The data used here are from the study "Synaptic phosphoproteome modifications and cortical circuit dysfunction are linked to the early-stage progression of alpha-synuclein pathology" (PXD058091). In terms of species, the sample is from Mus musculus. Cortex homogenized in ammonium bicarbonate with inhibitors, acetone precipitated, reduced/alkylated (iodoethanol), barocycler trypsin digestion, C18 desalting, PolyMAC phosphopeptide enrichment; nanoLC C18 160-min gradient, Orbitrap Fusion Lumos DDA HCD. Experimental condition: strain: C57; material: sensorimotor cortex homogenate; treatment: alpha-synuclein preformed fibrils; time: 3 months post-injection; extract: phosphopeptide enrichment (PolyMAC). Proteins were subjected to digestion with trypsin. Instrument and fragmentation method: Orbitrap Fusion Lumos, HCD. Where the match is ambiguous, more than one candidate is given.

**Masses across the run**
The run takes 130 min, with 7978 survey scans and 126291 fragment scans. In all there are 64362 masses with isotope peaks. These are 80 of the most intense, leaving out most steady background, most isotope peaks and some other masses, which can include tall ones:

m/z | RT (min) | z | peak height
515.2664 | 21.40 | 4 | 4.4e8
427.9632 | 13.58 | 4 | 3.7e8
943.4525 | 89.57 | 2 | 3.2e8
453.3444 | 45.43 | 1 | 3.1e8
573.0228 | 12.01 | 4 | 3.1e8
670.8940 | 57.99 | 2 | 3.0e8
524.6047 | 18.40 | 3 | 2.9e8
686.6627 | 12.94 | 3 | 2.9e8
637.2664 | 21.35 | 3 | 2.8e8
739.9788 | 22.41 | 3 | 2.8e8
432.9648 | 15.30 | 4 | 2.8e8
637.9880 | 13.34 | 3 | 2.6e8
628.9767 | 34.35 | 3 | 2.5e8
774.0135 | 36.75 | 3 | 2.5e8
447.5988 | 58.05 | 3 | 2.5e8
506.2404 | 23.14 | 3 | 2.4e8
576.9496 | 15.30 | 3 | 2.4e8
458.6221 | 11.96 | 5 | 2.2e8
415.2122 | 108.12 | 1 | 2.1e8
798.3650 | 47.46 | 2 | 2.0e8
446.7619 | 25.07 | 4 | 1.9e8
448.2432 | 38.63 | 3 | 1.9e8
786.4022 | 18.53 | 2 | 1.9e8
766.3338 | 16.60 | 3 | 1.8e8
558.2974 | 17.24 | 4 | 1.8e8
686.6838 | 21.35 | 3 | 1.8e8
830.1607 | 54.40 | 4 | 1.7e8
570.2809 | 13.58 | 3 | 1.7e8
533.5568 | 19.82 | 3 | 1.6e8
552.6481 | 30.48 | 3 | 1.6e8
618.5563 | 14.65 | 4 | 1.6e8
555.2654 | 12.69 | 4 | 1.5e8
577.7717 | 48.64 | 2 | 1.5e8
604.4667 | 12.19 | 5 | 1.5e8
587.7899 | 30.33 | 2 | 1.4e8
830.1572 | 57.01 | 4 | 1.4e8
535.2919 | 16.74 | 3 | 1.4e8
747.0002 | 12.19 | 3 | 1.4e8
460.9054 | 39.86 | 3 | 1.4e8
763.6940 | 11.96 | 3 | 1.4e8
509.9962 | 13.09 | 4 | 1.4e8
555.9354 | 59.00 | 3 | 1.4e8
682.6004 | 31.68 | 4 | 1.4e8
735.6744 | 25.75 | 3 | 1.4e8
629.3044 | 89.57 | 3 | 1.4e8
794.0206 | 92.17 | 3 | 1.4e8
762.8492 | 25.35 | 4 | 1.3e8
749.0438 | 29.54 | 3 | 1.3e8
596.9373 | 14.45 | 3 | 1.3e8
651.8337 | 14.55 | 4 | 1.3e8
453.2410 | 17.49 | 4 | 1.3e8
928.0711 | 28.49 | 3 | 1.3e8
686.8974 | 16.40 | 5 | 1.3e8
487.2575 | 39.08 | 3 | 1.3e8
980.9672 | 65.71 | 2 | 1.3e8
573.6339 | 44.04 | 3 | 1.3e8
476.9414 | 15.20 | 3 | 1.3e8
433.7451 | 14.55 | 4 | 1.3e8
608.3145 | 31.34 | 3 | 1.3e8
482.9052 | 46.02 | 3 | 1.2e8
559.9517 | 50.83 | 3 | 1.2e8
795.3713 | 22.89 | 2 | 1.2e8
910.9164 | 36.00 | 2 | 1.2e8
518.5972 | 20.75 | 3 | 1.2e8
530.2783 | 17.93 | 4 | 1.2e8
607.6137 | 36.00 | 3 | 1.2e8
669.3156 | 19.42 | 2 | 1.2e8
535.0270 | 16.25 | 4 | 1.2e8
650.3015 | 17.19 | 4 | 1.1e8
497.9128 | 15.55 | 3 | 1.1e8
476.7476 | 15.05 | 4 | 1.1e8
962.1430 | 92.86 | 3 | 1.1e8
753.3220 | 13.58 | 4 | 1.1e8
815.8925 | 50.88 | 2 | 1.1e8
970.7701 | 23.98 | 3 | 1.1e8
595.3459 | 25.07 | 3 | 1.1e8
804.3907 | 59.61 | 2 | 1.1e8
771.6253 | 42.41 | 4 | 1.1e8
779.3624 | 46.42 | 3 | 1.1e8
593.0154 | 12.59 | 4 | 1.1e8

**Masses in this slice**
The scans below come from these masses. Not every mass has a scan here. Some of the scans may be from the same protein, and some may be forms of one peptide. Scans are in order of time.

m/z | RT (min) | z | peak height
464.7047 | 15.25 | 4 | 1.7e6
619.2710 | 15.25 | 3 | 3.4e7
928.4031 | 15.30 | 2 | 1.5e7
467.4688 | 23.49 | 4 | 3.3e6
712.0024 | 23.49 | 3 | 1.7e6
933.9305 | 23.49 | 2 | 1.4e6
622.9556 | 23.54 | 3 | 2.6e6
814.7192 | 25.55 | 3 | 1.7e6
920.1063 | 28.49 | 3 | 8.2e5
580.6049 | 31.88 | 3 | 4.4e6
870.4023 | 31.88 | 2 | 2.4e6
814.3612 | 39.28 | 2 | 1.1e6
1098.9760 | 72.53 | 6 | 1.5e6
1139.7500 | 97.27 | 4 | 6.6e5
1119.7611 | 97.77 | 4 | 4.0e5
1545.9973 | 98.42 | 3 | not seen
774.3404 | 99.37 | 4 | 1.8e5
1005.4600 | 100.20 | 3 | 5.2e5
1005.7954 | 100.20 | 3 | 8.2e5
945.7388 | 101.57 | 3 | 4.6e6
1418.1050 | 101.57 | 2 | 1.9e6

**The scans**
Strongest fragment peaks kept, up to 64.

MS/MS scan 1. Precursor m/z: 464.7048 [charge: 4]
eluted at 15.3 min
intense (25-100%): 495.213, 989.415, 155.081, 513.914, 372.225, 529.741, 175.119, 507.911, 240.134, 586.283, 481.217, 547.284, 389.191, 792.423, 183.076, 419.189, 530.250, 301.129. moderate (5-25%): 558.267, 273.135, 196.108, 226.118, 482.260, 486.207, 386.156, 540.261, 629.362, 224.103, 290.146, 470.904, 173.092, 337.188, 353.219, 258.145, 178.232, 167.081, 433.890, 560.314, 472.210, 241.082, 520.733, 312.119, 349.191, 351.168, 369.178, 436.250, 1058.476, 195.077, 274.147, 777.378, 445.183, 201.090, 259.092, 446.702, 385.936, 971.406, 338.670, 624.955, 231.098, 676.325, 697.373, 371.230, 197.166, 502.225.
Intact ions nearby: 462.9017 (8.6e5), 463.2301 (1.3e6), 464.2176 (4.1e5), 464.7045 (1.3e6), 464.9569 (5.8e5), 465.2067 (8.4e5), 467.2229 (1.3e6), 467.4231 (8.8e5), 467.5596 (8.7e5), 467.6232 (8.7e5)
Putative peptide: EAEEKLPS[Phospho]DTEKEDR
How sure: very strong
Source protein: Reticulon-4 (Rtn4, Q99P72)
Ion assignments: 173.09 = a2, 175.12 = y1, 183.08 = b2-H2O, 201.09 = b2, 274.15 = y4++, 290.15 = y2, 312.12 = b3-H2O, 338.67 = y5++, 353.22 = internal EKL-H2O, 371.23 = internal EKL, 386.16 = y9+++, 389.19 = y6++, 419.19 = y3, 446.70 = y7++, 481.22 = y8-H3PO4++, 529.74 = y9-H3PO4++, 530.25 = y4-NH3, 547.28 = y4, 586.28 = y10-H3PO4++, 676.33 = y5, 777.38 = y6, 1058.48 = y9-H3PO4

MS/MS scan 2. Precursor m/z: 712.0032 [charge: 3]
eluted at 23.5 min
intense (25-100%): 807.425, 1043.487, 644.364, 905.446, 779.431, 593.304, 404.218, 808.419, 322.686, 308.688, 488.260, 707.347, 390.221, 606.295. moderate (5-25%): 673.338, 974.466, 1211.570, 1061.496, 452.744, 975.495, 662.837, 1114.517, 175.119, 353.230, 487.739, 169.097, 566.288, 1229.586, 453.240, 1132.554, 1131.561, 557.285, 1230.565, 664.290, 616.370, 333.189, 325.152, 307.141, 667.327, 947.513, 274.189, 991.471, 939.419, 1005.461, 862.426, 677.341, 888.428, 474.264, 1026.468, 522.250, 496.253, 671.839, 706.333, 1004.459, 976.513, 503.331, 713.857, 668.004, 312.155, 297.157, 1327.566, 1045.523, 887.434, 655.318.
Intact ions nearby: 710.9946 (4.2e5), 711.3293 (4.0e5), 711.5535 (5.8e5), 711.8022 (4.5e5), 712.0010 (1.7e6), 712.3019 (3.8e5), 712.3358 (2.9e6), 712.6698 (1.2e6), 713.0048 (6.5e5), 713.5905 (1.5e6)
Putative peptide: PVRPGHYPASS[Phospho]PTNPYGTR
How sure: very strong
Source protein: Kinesin heavy chain isoform 5A (Kif5a, P33175)
Ion assignments: 169.10 = internal PA, 175.12 = y1, 297.16 = y5++, 322.69 = b6++, 333.19 = y3, 353.23 = b3, 404.22 = b7++, 452.74 = b8++, 487.74 = y9-H3PO4++, 488.26 = b9++, 496.25 = y4, 566.29 = b11-H3PO4++, 593.30 = y5, 616.37 = a6, 644.36 = b6, 664.29 = y12++, 706.33 = p-NH3+++, 707.35 = y6, 779.43 = a7, 807.43 = b7, 887.43 = y8-H2O, 888.43 = y8-NH3, 905.45 = y8, 974.47 = y9-H3PO4, 1045.52 = b10-NH3, 1061.50 = y10-H3PO4, 1131.56 = b11-H3PO4, 1229.59 = y12-H3PO4, 1327.57 = y12

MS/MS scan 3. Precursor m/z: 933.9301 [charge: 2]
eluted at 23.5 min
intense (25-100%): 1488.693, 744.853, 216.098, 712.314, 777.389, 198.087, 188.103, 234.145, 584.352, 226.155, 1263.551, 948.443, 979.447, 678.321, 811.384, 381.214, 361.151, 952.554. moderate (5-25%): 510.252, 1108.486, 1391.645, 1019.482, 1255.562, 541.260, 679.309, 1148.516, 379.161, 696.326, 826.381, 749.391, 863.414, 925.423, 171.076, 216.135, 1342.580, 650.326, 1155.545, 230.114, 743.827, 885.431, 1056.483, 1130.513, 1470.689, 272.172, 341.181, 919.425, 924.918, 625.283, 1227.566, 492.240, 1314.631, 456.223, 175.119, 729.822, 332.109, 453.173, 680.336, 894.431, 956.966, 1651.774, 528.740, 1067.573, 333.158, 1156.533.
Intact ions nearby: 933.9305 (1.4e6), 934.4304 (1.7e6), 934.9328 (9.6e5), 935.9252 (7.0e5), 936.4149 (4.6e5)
Putative peptide: NTYPKDEAHVSDEFSK
How sure: very strong
Source protein: Reticulon-4 (Rtn4, Q99P72)
Ion assignments: 188.10 = a2, 198.09 = b2-H2O, 216.10 = b2, 216.14 = y2-H2O, 226.16 = internal PK, 234.15 = y2, 332.11 = internal SDE, 341.18 = internal PKD, 361.15 = b3-H2O, 379.16 = b3, 381.21 = y3, 453.17 = internal DEAH, 492.24 = y4-H2O, 510.25 = y4, 528.74 = b9++, 541.26 = internal PKDEA, 625.28 = y5, 678.32 = internal PKDEAH, 679.31 = b12++, 696.33 = y12++, 712.31 = y6, 743.83 = b13++, 744.85 = y13++, 811.38 = y7, 826.38 = y14++, 919.43 = b8, 924.92 = p-H2O++, 925.42 = p-NH3++, 948.44 = y8, 1019.48 = y9, 1056.48 = b9, 1130.51 = y10-H2O, 1148.52 = y10, 1155.55 = b10, 1263.55 = y11, 1391.65 = y12, 1470.69 = y13-H2O, 1488.69 = y13, 1651.77 = y14

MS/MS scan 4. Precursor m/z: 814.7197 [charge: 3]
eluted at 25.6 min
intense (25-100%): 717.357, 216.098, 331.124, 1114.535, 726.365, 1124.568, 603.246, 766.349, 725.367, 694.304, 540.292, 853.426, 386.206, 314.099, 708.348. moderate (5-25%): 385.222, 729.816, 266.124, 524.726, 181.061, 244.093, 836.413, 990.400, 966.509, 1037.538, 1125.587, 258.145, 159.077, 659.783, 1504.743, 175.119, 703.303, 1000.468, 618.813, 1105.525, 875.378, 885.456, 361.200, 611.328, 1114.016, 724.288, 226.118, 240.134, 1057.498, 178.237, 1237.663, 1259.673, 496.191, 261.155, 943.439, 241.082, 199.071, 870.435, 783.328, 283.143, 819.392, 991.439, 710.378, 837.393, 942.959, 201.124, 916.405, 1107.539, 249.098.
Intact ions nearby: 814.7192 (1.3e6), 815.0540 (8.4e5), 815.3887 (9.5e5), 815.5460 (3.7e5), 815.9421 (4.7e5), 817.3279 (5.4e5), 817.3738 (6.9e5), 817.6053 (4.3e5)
Putative peptide: SQDLDDHQHELSALQNAHQQK
How sure: very strong
Source protein: Thyroid hormone receptor interactor 11 (Trip11, B2RY51)
Ion assignments: 159.08 = internal SA, 199.07 = b2-NH3, 201.12 = internal LS, 216.10 = b2, 244.09 = internal QD, 258.15 = y2-NH3, 266.12 = internal HQ, 314.10 = b3-NH3, 331.12 = b3, 385.22 = y3-H2O, 386.21 = y3-NH3, 540.29 = y4, 603.25 = b10++, 611.33 = y5, 659.78 = b11++, 694.30 = b12-H2O++, 703.30 = b12++, 708.35 = y6-NH3, 725.37 = y6, 729.82 = b13-H2O++, 836.41 = y7-NH3, 853.43 = y7, 916.41 = b16++, 966.51 = y8, 1037.54 = y9, 1105.53 = y19-NH3++, 1107.54 = y10-NH3, 1114.02 = y19++, 1124.57 = y10, 1237.66 = y11

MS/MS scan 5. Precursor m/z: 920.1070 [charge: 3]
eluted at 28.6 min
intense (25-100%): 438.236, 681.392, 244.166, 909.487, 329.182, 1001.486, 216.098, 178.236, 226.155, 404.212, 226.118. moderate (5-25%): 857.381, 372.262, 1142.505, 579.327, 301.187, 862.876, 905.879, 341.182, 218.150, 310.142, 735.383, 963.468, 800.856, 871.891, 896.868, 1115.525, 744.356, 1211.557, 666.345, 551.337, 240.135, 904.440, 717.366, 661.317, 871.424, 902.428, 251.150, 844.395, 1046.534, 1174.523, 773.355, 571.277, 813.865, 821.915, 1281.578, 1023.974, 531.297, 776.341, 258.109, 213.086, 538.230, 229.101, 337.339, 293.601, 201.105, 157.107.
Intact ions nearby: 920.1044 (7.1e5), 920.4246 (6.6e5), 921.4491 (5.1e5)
Putative peptide: SGAILHSS[Phospho]PESTSHQLHPMPPDKPK
How sure: moderate
Competing matches: SGAILHS[Phospho]SPESTSHQLHPMPPDKPK [very weak]
The site of the modification is ambiguous.
Source protein: Leucine zipper putative tumor suppressor 1 (Lzts1, P60853), if the peptide is right
Ion assignments (best match): 216.10 = b3, 226.16 = y2-H2O, 244.17 = y2, 301.19 = a4, 310.14 = internal PPD, 329.18 = b4, 341.18 = internal PDK, 372.26 = y3, 438.24 = internal PPDK, 538.23 = internal PMPPD, 579.33 = b6, 681.39 = y6, 735.38 = b8-H3PO4, 909.49 = y8, 963.47 = y17++, 1046.53 = y9

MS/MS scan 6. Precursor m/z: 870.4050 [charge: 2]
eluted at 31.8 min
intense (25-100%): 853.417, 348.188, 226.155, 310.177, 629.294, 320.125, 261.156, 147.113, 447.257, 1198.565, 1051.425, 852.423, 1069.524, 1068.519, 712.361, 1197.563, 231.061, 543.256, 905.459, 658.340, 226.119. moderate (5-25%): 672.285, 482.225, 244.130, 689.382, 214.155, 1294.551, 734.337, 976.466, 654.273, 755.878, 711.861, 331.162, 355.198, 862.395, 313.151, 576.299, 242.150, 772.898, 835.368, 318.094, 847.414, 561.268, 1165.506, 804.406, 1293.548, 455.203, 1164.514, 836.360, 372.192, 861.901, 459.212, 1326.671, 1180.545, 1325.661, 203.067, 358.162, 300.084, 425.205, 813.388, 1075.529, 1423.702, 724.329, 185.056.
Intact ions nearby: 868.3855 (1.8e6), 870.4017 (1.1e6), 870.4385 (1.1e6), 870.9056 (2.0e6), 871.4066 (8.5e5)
Putative peptide: DDSPKEYTDLEVSNK
How sure: very strong
Source protein: Reticulon-4 (Rtn4, Q99P72)
Ion assignments: 147.11 = y1, 203.07 = a2, 231.06 = b2, 244.13 = y2-NH3, 261.16 = y2, 300.08 = b3-H2O, 318.09 = b3, 331.16 = y3-NH3, 348.19 = y3, 355.20 = internal PKE, 358.16 = internal DLE, 447.26 = y4, 459.21 = internal TDLE, 576.30 = y5, 654.27 = b6-H2O, 672.29 = b6, 689.38 = y6, 711.86 = y12++, 734.34 = internal PKEYTD, 804.41 = y7, 905.46 = y8, 1051.43 = b9, 1068.52 = y9, 1069.52 = y9 13C, 1164.51 = b10, 1180.55 = y10-NH3, 1197.56 = y10, 1198.57 = y10 13C, 1293.55 = b11, 1325.66 = y11, 1326.67 = y11 13C

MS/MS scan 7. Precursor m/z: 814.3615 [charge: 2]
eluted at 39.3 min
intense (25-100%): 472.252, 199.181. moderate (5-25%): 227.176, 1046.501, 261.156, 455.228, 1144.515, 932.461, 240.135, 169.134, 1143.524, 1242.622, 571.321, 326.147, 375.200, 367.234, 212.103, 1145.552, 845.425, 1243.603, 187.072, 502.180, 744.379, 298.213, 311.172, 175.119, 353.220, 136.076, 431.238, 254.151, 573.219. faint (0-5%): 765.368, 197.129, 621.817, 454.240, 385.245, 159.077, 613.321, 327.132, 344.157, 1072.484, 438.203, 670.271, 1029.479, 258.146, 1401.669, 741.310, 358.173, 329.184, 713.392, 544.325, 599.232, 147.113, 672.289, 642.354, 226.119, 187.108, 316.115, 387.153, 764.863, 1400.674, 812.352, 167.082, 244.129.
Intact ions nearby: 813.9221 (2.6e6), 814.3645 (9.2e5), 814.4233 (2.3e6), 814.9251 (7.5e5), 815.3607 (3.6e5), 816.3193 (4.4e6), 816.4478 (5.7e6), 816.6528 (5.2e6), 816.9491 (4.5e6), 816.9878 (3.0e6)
Putative peptide: GETPVNSTMS[Phospho]IGQAR
How sure: strong
Competing matches: GETPVNST[Phospho]MSIGQAR [very weak]
The site of the modification is ambiguous.
Source protein: Guanine nucleotide-binding protein G(I)/G(S)/G(O) subunit gamma-3 (Gng3, P63216)
Ion assignments (best match): 159.08 = a2, 175.12 = y1, 187.07 = b2, 431.24 = y4, 544.33 = y5, 621.82 = y12-H3PO4++, 744.38 = y7-H3PO4, 765.37 = p-H3PO4++, 845.43 = y8-H3PO4, 932.46 = y9-H3PO4, 1046.50 = y10-H3PO4, 1145.55 = y11-H3PO4, 1242.62 = y12-H3PO4
Probably mixed in: LIASVADDEAAVPNNK/2 at m/z 813.92, with 147.11 = y1, 227.18 = b2, 261.16 = y2, 298.21 = b3, 375.20 = y3, 385.25 = b4, 472.25 = y4, 571.32 = y5, 642.35 = y6, 713.39 = y7, 1072.48 = y10, 1143.52 = y11, 1400.67 = y14

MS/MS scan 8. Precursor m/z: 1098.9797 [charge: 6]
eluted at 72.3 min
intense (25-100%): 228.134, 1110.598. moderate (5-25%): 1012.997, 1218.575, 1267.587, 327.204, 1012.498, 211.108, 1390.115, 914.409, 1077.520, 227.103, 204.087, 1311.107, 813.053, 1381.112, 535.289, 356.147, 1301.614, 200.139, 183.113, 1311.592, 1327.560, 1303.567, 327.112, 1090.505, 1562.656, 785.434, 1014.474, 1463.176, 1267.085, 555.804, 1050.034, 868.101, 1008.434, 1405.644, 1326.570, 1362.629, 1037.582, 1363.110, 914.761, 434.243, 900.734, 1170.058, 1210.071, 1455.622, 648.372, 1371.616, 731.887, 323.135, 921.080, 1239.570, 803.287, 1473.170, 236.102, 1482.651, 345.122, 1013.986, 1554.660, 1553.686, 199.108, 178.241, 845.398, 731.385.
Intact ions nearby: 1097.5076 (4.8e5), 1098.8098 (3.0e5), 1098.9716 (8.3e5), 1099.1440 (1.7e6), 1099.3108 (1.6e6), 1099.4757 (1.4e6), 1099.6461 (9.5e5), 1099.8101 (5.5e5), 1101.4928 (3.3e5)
Putative peptide: no peptide assigned

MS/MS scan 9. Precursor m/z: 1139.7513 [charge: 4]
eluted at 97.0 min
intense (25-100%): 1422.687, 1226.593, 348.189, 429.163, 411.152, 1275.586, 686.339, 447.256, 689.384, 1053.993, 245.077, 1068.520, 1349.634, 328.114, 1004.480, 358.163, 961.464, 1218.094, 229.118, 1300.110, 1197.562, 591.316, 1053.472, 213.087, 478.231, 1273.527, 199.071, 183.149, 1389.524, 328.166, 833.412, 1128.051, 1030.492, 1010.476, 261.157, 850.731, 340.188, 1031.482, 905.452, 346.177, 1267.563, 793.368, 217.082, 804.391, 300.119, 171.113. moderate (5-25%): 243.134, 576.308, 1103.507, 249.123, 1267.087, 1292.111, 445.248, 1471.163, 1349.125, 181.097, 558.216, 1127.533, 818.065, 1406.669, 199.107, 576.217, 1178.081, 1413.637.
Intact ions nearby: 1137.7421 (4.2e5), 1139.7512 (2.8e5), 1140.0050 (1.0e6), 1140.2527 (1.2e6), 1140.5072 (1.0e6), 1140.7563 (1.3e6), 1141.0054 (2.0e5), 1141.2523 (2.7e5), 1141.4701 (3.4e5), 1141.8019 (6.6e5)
Against scan 6, the neutral mass is about 2816.18 Da heavier. Recurring here: scan 6's y2, y3, y4, y5, y6, y8, y9 and y10.
Putative peptide: ESETFSDSS[Phospho]PIEIIDEFPTFVSAKDDS[Phospho]PKEYTDLEVSNK
How sure: weak
Competing matches: ESETFSDS[Phospho]SPIEIIDEFPTFVSAKDDS[Phospho]PKEYTDLEVSNK [very weak]; ESETFSDSS[Phospho]PIEIIDEFPTFVS[Phospho]AKDDSPKEYTDLEVSNK [very weak]; ESETFS[Phospho]DSSPIEIIDEFPTFVSAKDDS[Phospho]PKEYTDLEVSNK [very weak]
The site of the modification is ambiguous.
Source protein: Reticulon-4 (Rtn4, Q99P72)
Ion assignments (best match): 171.11 = internal PT-CO, 181.10 = internal PT-H2O, 199.07 = b2-H2O, 199.11 = internal PT, 217.08 = b2, 229.12 = internal ID, 243.13 = internal IE, 245.08 = internal DE, 249.12 = internal TF, 261.16 = y2, 328.11 = b3-H2O, 328.17 = internal FPT-H2O, 340.19 = internal PIE, 346.18 = internal FPT, 348.19 = y3, 358.16 = internal IDE, 429.16 = b4-H2O, 445.25 = internal PTFV, 447.26 = y4, 576.31 = y5, 689.38 = y6, 850.73 = y22+++, 905.45 = y8, 1004.48 = y18-H3PO4++, 1053.47 = y18++, 1068.52 = y9, 1127.53 = y20-H3PO4++, 1178.08 = y21-H3PO4++, 1197.56 = y10, 1226.59 = y22-H3PO4++, 1267.09 = y22-NH3++, 1275.59 = y22++, 1349.13 = y23++, 1349.63 = y23++ 13C, 1389.52 = b12, 1413.64 = y24++, 1471.16 = y25++

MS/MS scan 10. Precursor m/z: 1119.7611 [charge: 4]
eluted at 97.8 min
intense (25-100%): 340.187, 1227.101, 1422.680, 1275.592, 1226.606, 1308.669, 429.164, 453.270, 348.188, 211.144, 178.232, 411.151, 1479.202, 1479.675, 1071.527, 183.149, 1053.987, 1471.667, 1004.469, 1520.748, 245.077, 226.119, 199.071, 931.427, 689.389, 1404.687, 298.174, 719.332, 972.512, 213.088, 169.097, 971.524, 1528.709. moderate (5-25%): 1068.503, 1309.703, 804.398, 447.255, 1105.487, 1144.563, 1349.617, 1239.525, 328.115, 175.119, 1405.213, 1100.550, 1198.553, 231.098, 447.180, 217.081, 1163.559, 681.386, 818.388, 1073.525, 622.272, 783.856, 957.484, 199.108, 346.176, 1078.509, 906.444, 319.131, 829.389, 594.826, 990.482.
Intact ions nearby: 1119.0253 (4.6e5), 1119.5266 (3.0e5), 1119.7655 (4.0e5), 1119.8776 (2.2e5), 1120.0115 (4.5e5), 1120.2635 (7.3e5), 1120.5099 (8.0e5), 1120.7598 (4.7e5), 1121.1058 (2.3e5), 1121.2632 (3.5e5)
Compared with scan 6, the neutral mass is about 2736.22 Da heavier. Shared peaks include that scan's y3, y4, y6, y7 and y9.
Putative peptide: ESETFSDSSPIEIIDEFPTFVSAKDDS[Phospho]PKEYTDLEVSNK
How sure: weak
Competing matches: ESETFSDSSPIEIIDEFPTFVS[Phospho]AKDDSPKEYTDLEVSNK [very weak]; ESETFSDSSPIEIIDEFPTFVSAKDDSPKEYT[Phospho]DLEVSNK [very weak]
The site of the modification is ambiguous.
Source protein: Reticulon-4 (Rtn4, Q99P72)
Ion assignments (best match): 199.07 = b2-H2O, 217.08 = b2, 298.17 = internal SPI, 328.12 = b3-H2O, 340.19 = internal PIE, 346.18 = internal FPT, 348.19 = y3, 429.16 = b4-H2O, 447.18 = b4, 447.26 = y4, 453.27 = internal PIEI, 681.39 = internal PIEIID, 689.39 = y6, 804.40 = y7, 818.39 = y21+++, 1004.47 = y18-H3PO4++, 1068.50 = y9, 1198.55 = y31+++, 1226.61 = y22-H3PO4++, 1227.10 = y22-H3PO4++ 13C, 1275.59 = y22++, 1404.69 = y12-H2O

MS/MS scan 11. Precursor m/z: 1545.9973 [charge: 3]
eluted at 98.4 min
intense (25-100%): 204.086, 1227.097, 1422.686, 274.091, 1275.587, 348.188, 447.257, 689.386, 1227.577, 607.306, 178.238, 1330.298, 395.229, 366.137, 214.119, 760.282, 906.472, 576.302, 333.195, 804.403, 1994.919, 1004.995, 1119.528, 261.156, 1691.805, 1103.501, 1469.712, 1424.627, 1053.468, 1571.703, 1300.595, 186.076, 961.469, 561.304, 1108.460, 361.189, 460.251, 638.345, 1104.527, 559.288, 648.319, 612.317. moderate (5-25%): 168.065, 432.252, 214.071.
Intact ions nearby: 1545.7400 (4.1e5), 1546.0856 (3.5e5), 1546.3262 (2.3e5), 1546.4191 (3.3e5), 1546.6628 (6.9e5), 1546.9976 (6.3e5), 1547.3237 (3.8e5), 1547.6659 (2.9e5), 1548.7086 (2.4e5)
Putative peptide: ES[Phospho]ET[Phospho]FSDSSPIEIIDEFPTFVSAKDDS[Phospho]PKEYTDLEVSNK
How sure: very weak
Competing matches: ESET[Phospho]FSDSS[Phospho]PIEIIDEFPTFVS[Phospho]AKDDSPKEYTDLEVSNK [very weak]; ES[Phospho]ETFSDSS[Phospho]PIEIIDEFPTFVS[Phospho]AKDDSPKEYTDLEVSNK [very weak]; ES[Phospho]ET[Phospho]FSDSSPIEIIDEFPTFVSAKDDSPKEY[Phospho]TDLEVSNK [very weak]
The site of the modification is ambiguous.
Source protein: Reticulon-4 (Rtn4, Q99P72), if the peptide is right
Ion assignments (best match): 261.16 = y2, 348.19 = y3, 447.26 = y4, 576.30 = y5, 689.39 = y6, 804.40 = y7, 1053.47 = y18++, 1275.59 = y22++, 1571.70 = y13-H2O

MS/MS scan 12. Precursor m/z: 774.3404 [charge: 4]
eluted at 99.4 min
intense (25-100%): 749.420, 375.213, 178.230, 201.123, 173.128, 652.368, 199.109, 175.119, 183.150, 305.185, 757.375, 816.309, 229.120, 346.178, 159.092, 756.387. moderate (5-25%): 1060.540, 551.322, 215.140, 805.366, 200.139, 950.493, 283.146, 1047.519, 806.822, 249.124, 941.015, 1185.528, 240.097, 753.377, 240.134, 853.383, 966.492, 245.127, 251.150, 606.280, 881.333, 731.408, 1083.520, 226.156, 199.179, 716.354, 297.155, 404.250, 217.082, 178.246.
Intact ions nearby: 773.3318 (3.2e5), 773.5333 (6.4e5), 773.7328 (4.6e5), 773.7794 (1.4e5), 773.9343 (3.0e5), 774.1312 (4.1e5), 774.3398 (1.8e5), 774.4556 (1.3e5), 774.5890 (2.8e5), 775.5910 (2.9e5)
Putative peptide: MKESETFSDS[Phospho]S[Phospho]PIEIIDEFPTFVSAK
How sure: very weak
Competing matches: MKESETFS[Phospho]DSS[Phospho]PIEIIDEFPTFVSAK [very weak]; MKES[Phospho]ETFSDSS[Phospho]PIEIIDEFPTFVSAK [very weak]
The site of the modification is ambiguous.
Source protein: Reticulon-4 (Rtn4, Q99P72), if the peptide is right
Ion assignments (best match): 200.14 = y2-H2O, 201.12 = y2-NH3, 305.19 = y3, 346.18 = internal FPT, 375.21 = y7++, 404.25 = y4, 551.32 = y5, 652.37 = y6, 731.41 = y7-H2O, 749.42 = y7, 853.38 = b7

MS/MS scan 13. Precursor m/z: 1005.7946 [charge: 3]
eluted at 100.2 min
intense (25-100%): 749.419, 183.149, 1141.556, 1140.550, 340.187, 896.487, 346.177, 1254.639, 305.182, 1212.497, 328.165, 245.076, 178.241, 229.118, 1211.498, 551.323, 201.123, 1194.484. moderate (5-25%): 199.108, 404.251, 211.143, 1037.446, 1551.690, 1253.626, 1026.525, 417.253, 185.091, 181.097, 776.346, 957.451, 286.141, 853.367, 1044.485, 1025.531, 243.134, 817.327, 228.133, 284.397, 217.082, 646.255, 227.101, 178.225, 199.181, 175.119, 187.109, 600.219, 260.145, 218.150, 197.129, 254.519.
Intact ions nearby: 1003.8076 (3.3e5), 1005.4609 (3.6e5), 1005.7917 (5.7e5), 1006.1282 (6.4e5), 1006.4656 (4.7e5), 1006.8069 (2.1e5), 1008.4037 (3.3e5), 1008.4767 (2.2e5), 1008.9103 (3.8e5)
Putative peptide: MKESETFSDSS[Phospho]PIEIIDEFPTFVSAK selected as M+1
How sure: weak
Competing matches: MKESETFSDS[Phospho]SPIEIIDEFPTFVSAK selected as M+1 [very weak]; MKESETFS[Phospho]DSSPIEIIDEFPTFVSAK selected as M+1 [very weak]; MKES[Phospho]ETFSDSSPIEIIDEFPTFVSAK selected as M+1 [very weak]
The site of the modification is ambiguous.
Source protein: Reticulon-4 (Rtn4, Q99P72)
Ion assignments (best match): 201.12 = y2-NH3, 218.15 = y2, 260.15 = b2, 305.18 = y3, 328.17 = internal FPT-H2O, 340.19 = internal PIE, 346.18 = internal FPT, 404.25 = y4, 551.32 = y5, 749.42 = y7, 896.49 = y8, 1025.53 = y9, 1140.55 = y10, 1141.56 = y10 13C, 1211.50 = b11-H3PO4, 1212.50 = b11-H3PO4 13C

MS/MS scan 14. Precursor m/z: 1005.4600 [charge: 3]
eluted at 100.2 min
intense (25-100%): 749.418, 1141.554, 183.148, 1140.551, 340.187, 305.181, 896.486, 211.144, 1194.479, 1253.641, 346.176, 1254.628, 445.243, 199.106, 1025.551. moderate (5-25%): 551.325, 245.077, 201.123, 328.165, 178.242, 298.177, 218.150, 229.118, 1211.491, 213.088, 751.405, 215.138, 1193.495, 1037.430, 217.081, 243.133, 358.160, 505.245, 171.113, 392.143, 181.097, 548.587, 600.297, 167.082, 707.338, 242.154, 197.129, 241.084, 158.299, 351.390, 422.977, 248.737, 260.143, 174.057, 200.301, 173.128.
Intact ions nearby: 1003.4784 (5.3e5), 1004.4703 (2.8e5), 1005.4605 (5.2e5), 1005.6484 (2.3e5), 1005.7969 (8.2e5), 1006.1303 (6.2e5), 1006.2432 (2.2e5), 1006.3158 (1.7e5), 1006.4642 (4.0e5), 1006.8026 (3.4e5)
Putative peptide: MKES[Phospho]ETFSDSSPIEIIDEFPTFVSAK
How sure: very weak
Competing matches: MKESETFS[Phospho]DSSPIEIIDEFPTFVSAK [very weak]; MKESET[Phospho]FSDSSPIEIIDEFPTFVSAK [very weak]; MKESETFSDSS[Phospho]PIEIIDEFPTFVSAK [very weak]
The site of the modification is ambiguous.
Source protein: Reticulon-4 (Rtn4, Q99P72)
Ion assignments (best match): 201.12 = y2-NH3, 218.15 = y2, 260.14 = b2, 298.18 = internal SPI, 305.18 = y3, 328.17 = internal FPT-H2O, 340.19 = internal PIE, 346.18 = internal FPT, 358.16 = internal IDE, 392.14 = internal DEF, 445.24 = internal PTFV, 551.33 = y5, 749.42 = y7, 896.49 = y8, 1037.43 = b9-H3PO4, 1140.55 = y10, 1141.55 = y10 13C, 1211.49 = b11-H3PO4, 1253.64 = y11

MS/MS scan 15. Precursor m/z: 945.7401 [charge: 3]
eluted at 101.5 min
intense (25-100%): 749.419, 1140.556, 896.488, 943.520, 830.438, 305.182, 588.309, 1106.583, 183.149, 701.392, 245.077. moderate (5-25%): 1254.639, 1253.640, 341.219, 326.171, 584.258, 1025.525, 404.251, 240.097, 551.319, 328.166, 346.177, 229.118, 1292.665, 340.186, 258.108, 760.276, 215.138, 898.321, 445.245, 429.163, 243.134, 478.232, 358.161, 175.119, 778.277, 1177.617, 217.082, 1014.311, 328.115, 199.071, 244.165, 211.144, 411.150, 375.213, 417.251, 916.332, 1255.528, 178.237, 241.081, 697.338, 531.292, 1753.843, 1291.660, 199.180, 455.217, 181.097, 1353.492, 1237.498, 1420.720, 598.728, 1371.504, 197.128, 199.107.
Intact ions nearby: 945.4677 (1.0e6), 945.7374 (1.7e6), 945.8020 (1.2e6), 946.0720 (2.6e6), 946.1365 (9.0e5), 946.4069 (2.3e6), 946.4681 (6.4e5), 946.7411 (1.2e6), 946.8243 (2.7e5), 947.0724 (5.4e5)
Putative peptide: ESETFS[Phospho]DSS[Phospho]PIEIIDEFPTFVSAK
How sure: very weak
Competing matches: ESETFSDS[Phospho]S[Phospho]PIEIIDEFPTFVSAK [very weak]; ESET[Phospho]FSDSS[Phospho]PIEIIDEFPTFVSAK [very weak]; ESETFS[Phospho]DS[Phospho]SPIEIIDEFPTFVSAK [very weak]
The site of the modification is ambiguous.
Source protein: Reticulon-4 (Rtn4, Q99P72), if the peptide is right
Ion assignments (best match): 199.07 = b2-H2O, 217.08 = b2, 305.18 = y3, 328.12 = b3-H2O, 328.17 = internal FPT-H2O, 340.19 = internal PIE, 346.18 = internal FPT, 358.16 = internal IDE, 375.21 = y7++, 404.25 = y4, 429.16 = b4-H2O, 445.25 = internal PTFV, 551.32 = y5, 749.42 = y7, 896.49 = y8, 1025.53 = y9, 1140.56 = y10, 1253.64 = y11, 1254.64 = y11 13C, 1371.50 = b12-H3PO4

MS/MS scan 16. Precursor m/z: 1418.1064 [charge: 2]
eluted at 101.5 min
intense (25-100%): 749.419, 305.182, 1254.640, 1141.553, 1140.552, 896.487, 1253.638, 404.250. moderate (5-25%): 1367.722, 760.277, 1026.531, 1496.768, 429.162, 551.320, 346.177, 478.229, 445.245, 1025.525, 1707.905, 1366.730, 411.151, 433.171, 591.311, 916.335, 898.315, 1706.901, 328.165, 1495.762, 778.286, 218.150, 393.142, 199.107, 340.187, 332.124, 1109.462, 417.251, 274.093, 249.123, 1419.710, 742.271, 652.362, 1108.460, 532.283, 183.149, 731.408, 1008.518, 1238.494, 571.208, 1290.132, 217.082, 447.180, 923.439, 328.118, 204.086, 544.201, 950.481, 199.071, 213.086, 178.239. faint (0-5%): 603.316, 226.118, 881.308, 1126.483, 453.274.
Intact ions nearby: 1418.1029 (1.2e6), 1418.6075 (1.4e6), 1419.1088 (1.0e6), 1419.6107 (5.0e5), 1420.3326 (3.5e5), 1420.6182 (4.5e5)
Putative peptide: ESETFSDS[Phospho]S[Phospho]PIEIIDEFPTFVSAK
How sure: weak
Competing matches: ESETFS[Phospho]DSS[Phospho]PIEIIDEFPTFVSAK [weak]; ESETFS[Phospho]DS[Phospho]SPIEIIDEFPTFVSAK [very weak]
The site of the modification is ambiguous.
Source protein: Reticulon-4 (Rtn4, Q99P72)
Ion assignments (best match): 199.07 = b2-H2O, 199.11 = internal PT, 217.08 = b2, 218.15 = y2, 249.12 = internal TF, 305.18 = y3, 328.12 = b3-H2O, 328.17 = internal FPT-H2O, 340.19 = internal PIE, 346.18 = internal FPT, 404.25 = y4, 429.16 = b4-H2O, 445.25 = internal PTFV, 453.27 = internal PIEI, 551.32 = y5, 603.32 = internal PTFVSA, 652.36 = y6, 731.41 = y7-H2O, 749.42 = y7, 778.29 = b7-H2O, 896.49 = y8, 1025.53 = y9, 1026.53 = y9 13C, 1140.55 = y10, 1141.55 = y10 13C, 1253.64 = y11, 1254.64 = y11 13C, 1366.73 = y12, 1367.72 = y12 13C, 1495.76 = y13, 1496.77 = y13 13C

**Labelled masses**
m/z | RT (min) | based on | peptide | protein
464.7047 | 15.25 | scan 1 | EAEEKLPS[Phospho]DTEKEDR | Rtn4
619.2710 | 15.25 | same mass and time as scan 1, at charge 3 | EAEEKLPS[Phospho]DTEKEDR | Rtn4
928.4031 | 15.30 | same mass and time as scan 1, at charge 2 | EAEEKLPS[Phospho]DTEKEDR | Rtn4
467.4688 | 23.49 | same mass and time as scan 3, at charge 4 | NTYPKDEAHVSDEFSK | Rtn4
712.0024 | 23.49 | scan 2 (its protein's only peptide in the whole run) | PVRPGHYPASS[Phospho]PTNPYGTR | Kif5a (rests on one peptide)
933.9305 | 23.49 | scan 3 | NTYPKDEAHVSDEFSK | Rtn4
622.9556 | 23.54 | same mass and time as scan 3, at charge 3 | NTYPKDEAHVSDEFSK | Rtn4
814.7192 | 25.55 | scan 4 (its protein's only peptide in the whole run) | SQDLDDHQHELSALQNAHQQK | Trip11 (rests on one peptide)
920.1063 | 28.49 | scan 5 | SGAILHSS[Phospho]PESTSHQLHPMPPDKPK (uncertain) | Lzts1, if the peptide is right
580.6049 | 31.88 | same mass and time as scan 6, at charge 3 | DDSPKEYTDLEVSNK | Rtn4
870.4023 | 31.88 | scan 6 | DDSPKEYTDLEVSNK | Rtn4
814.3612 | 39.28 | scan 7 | GETPVNSTMS[Phospho]IGQAR (site uncertain) | Gng3
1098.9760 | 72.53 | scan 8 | unassigned | -
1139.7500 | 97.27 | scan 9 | ESETFSDSS[Phospho]PIEIIDEFPTFVSAKDDS[Phospho]PKEYTDLEVSNK (site uncertain) | Rtn4
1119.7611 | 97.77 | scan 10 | ESETFSDSSPIEIIDEFPTFVSAKDDS[Phospho]PKEYTDLEVSNK (site uncertain) | Rtn4
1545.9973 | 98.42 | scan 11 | ES[Phospho]ET[Phospho]FSDSSPIEIIDEFPTFVSAKDDS[Phospho]PKEYTDLEVSNK (only a guess) | Rtn4, if the peptide is right
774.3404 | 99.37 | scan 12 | MKESETFSDS[Phospho]S[Phospho]PIEIIDEFPTFVSAK (only a guess) | Rtn4, if the peptide is right
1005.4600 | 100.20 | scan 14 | MKES[Phospho]ETFSDSSPIEIIDEFPTFVSAK (site uncertain) | Rtn4
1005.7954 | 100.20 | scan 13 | MKESETFSDSS[Phospho]PIEIIDEFPTFVSAK selected as M+1 (site uncertain) | Rtn4
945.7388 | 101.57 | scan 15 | ESETFS[Phospho]DSS[Phospho]PIEIIDEFPTFVSAK (only a guess) | Rtn4, if the peptide is right
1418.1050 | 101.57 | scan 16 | ESETFSDS[Phospho]S[Phospho]PIEIIDEFPTFVSAK (site uncertain) | Rtn4

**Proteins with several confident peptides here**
- Scans 1, 3, 6, 9, 10, 13, 14 and 16: 6 peptides of Reticulon-4 (Rtn4, Q99P72). These scans cover residues 829-869, 895-910 and 946-960 of its 1162 residues. Scans 11, 12 and 15 may belong here too.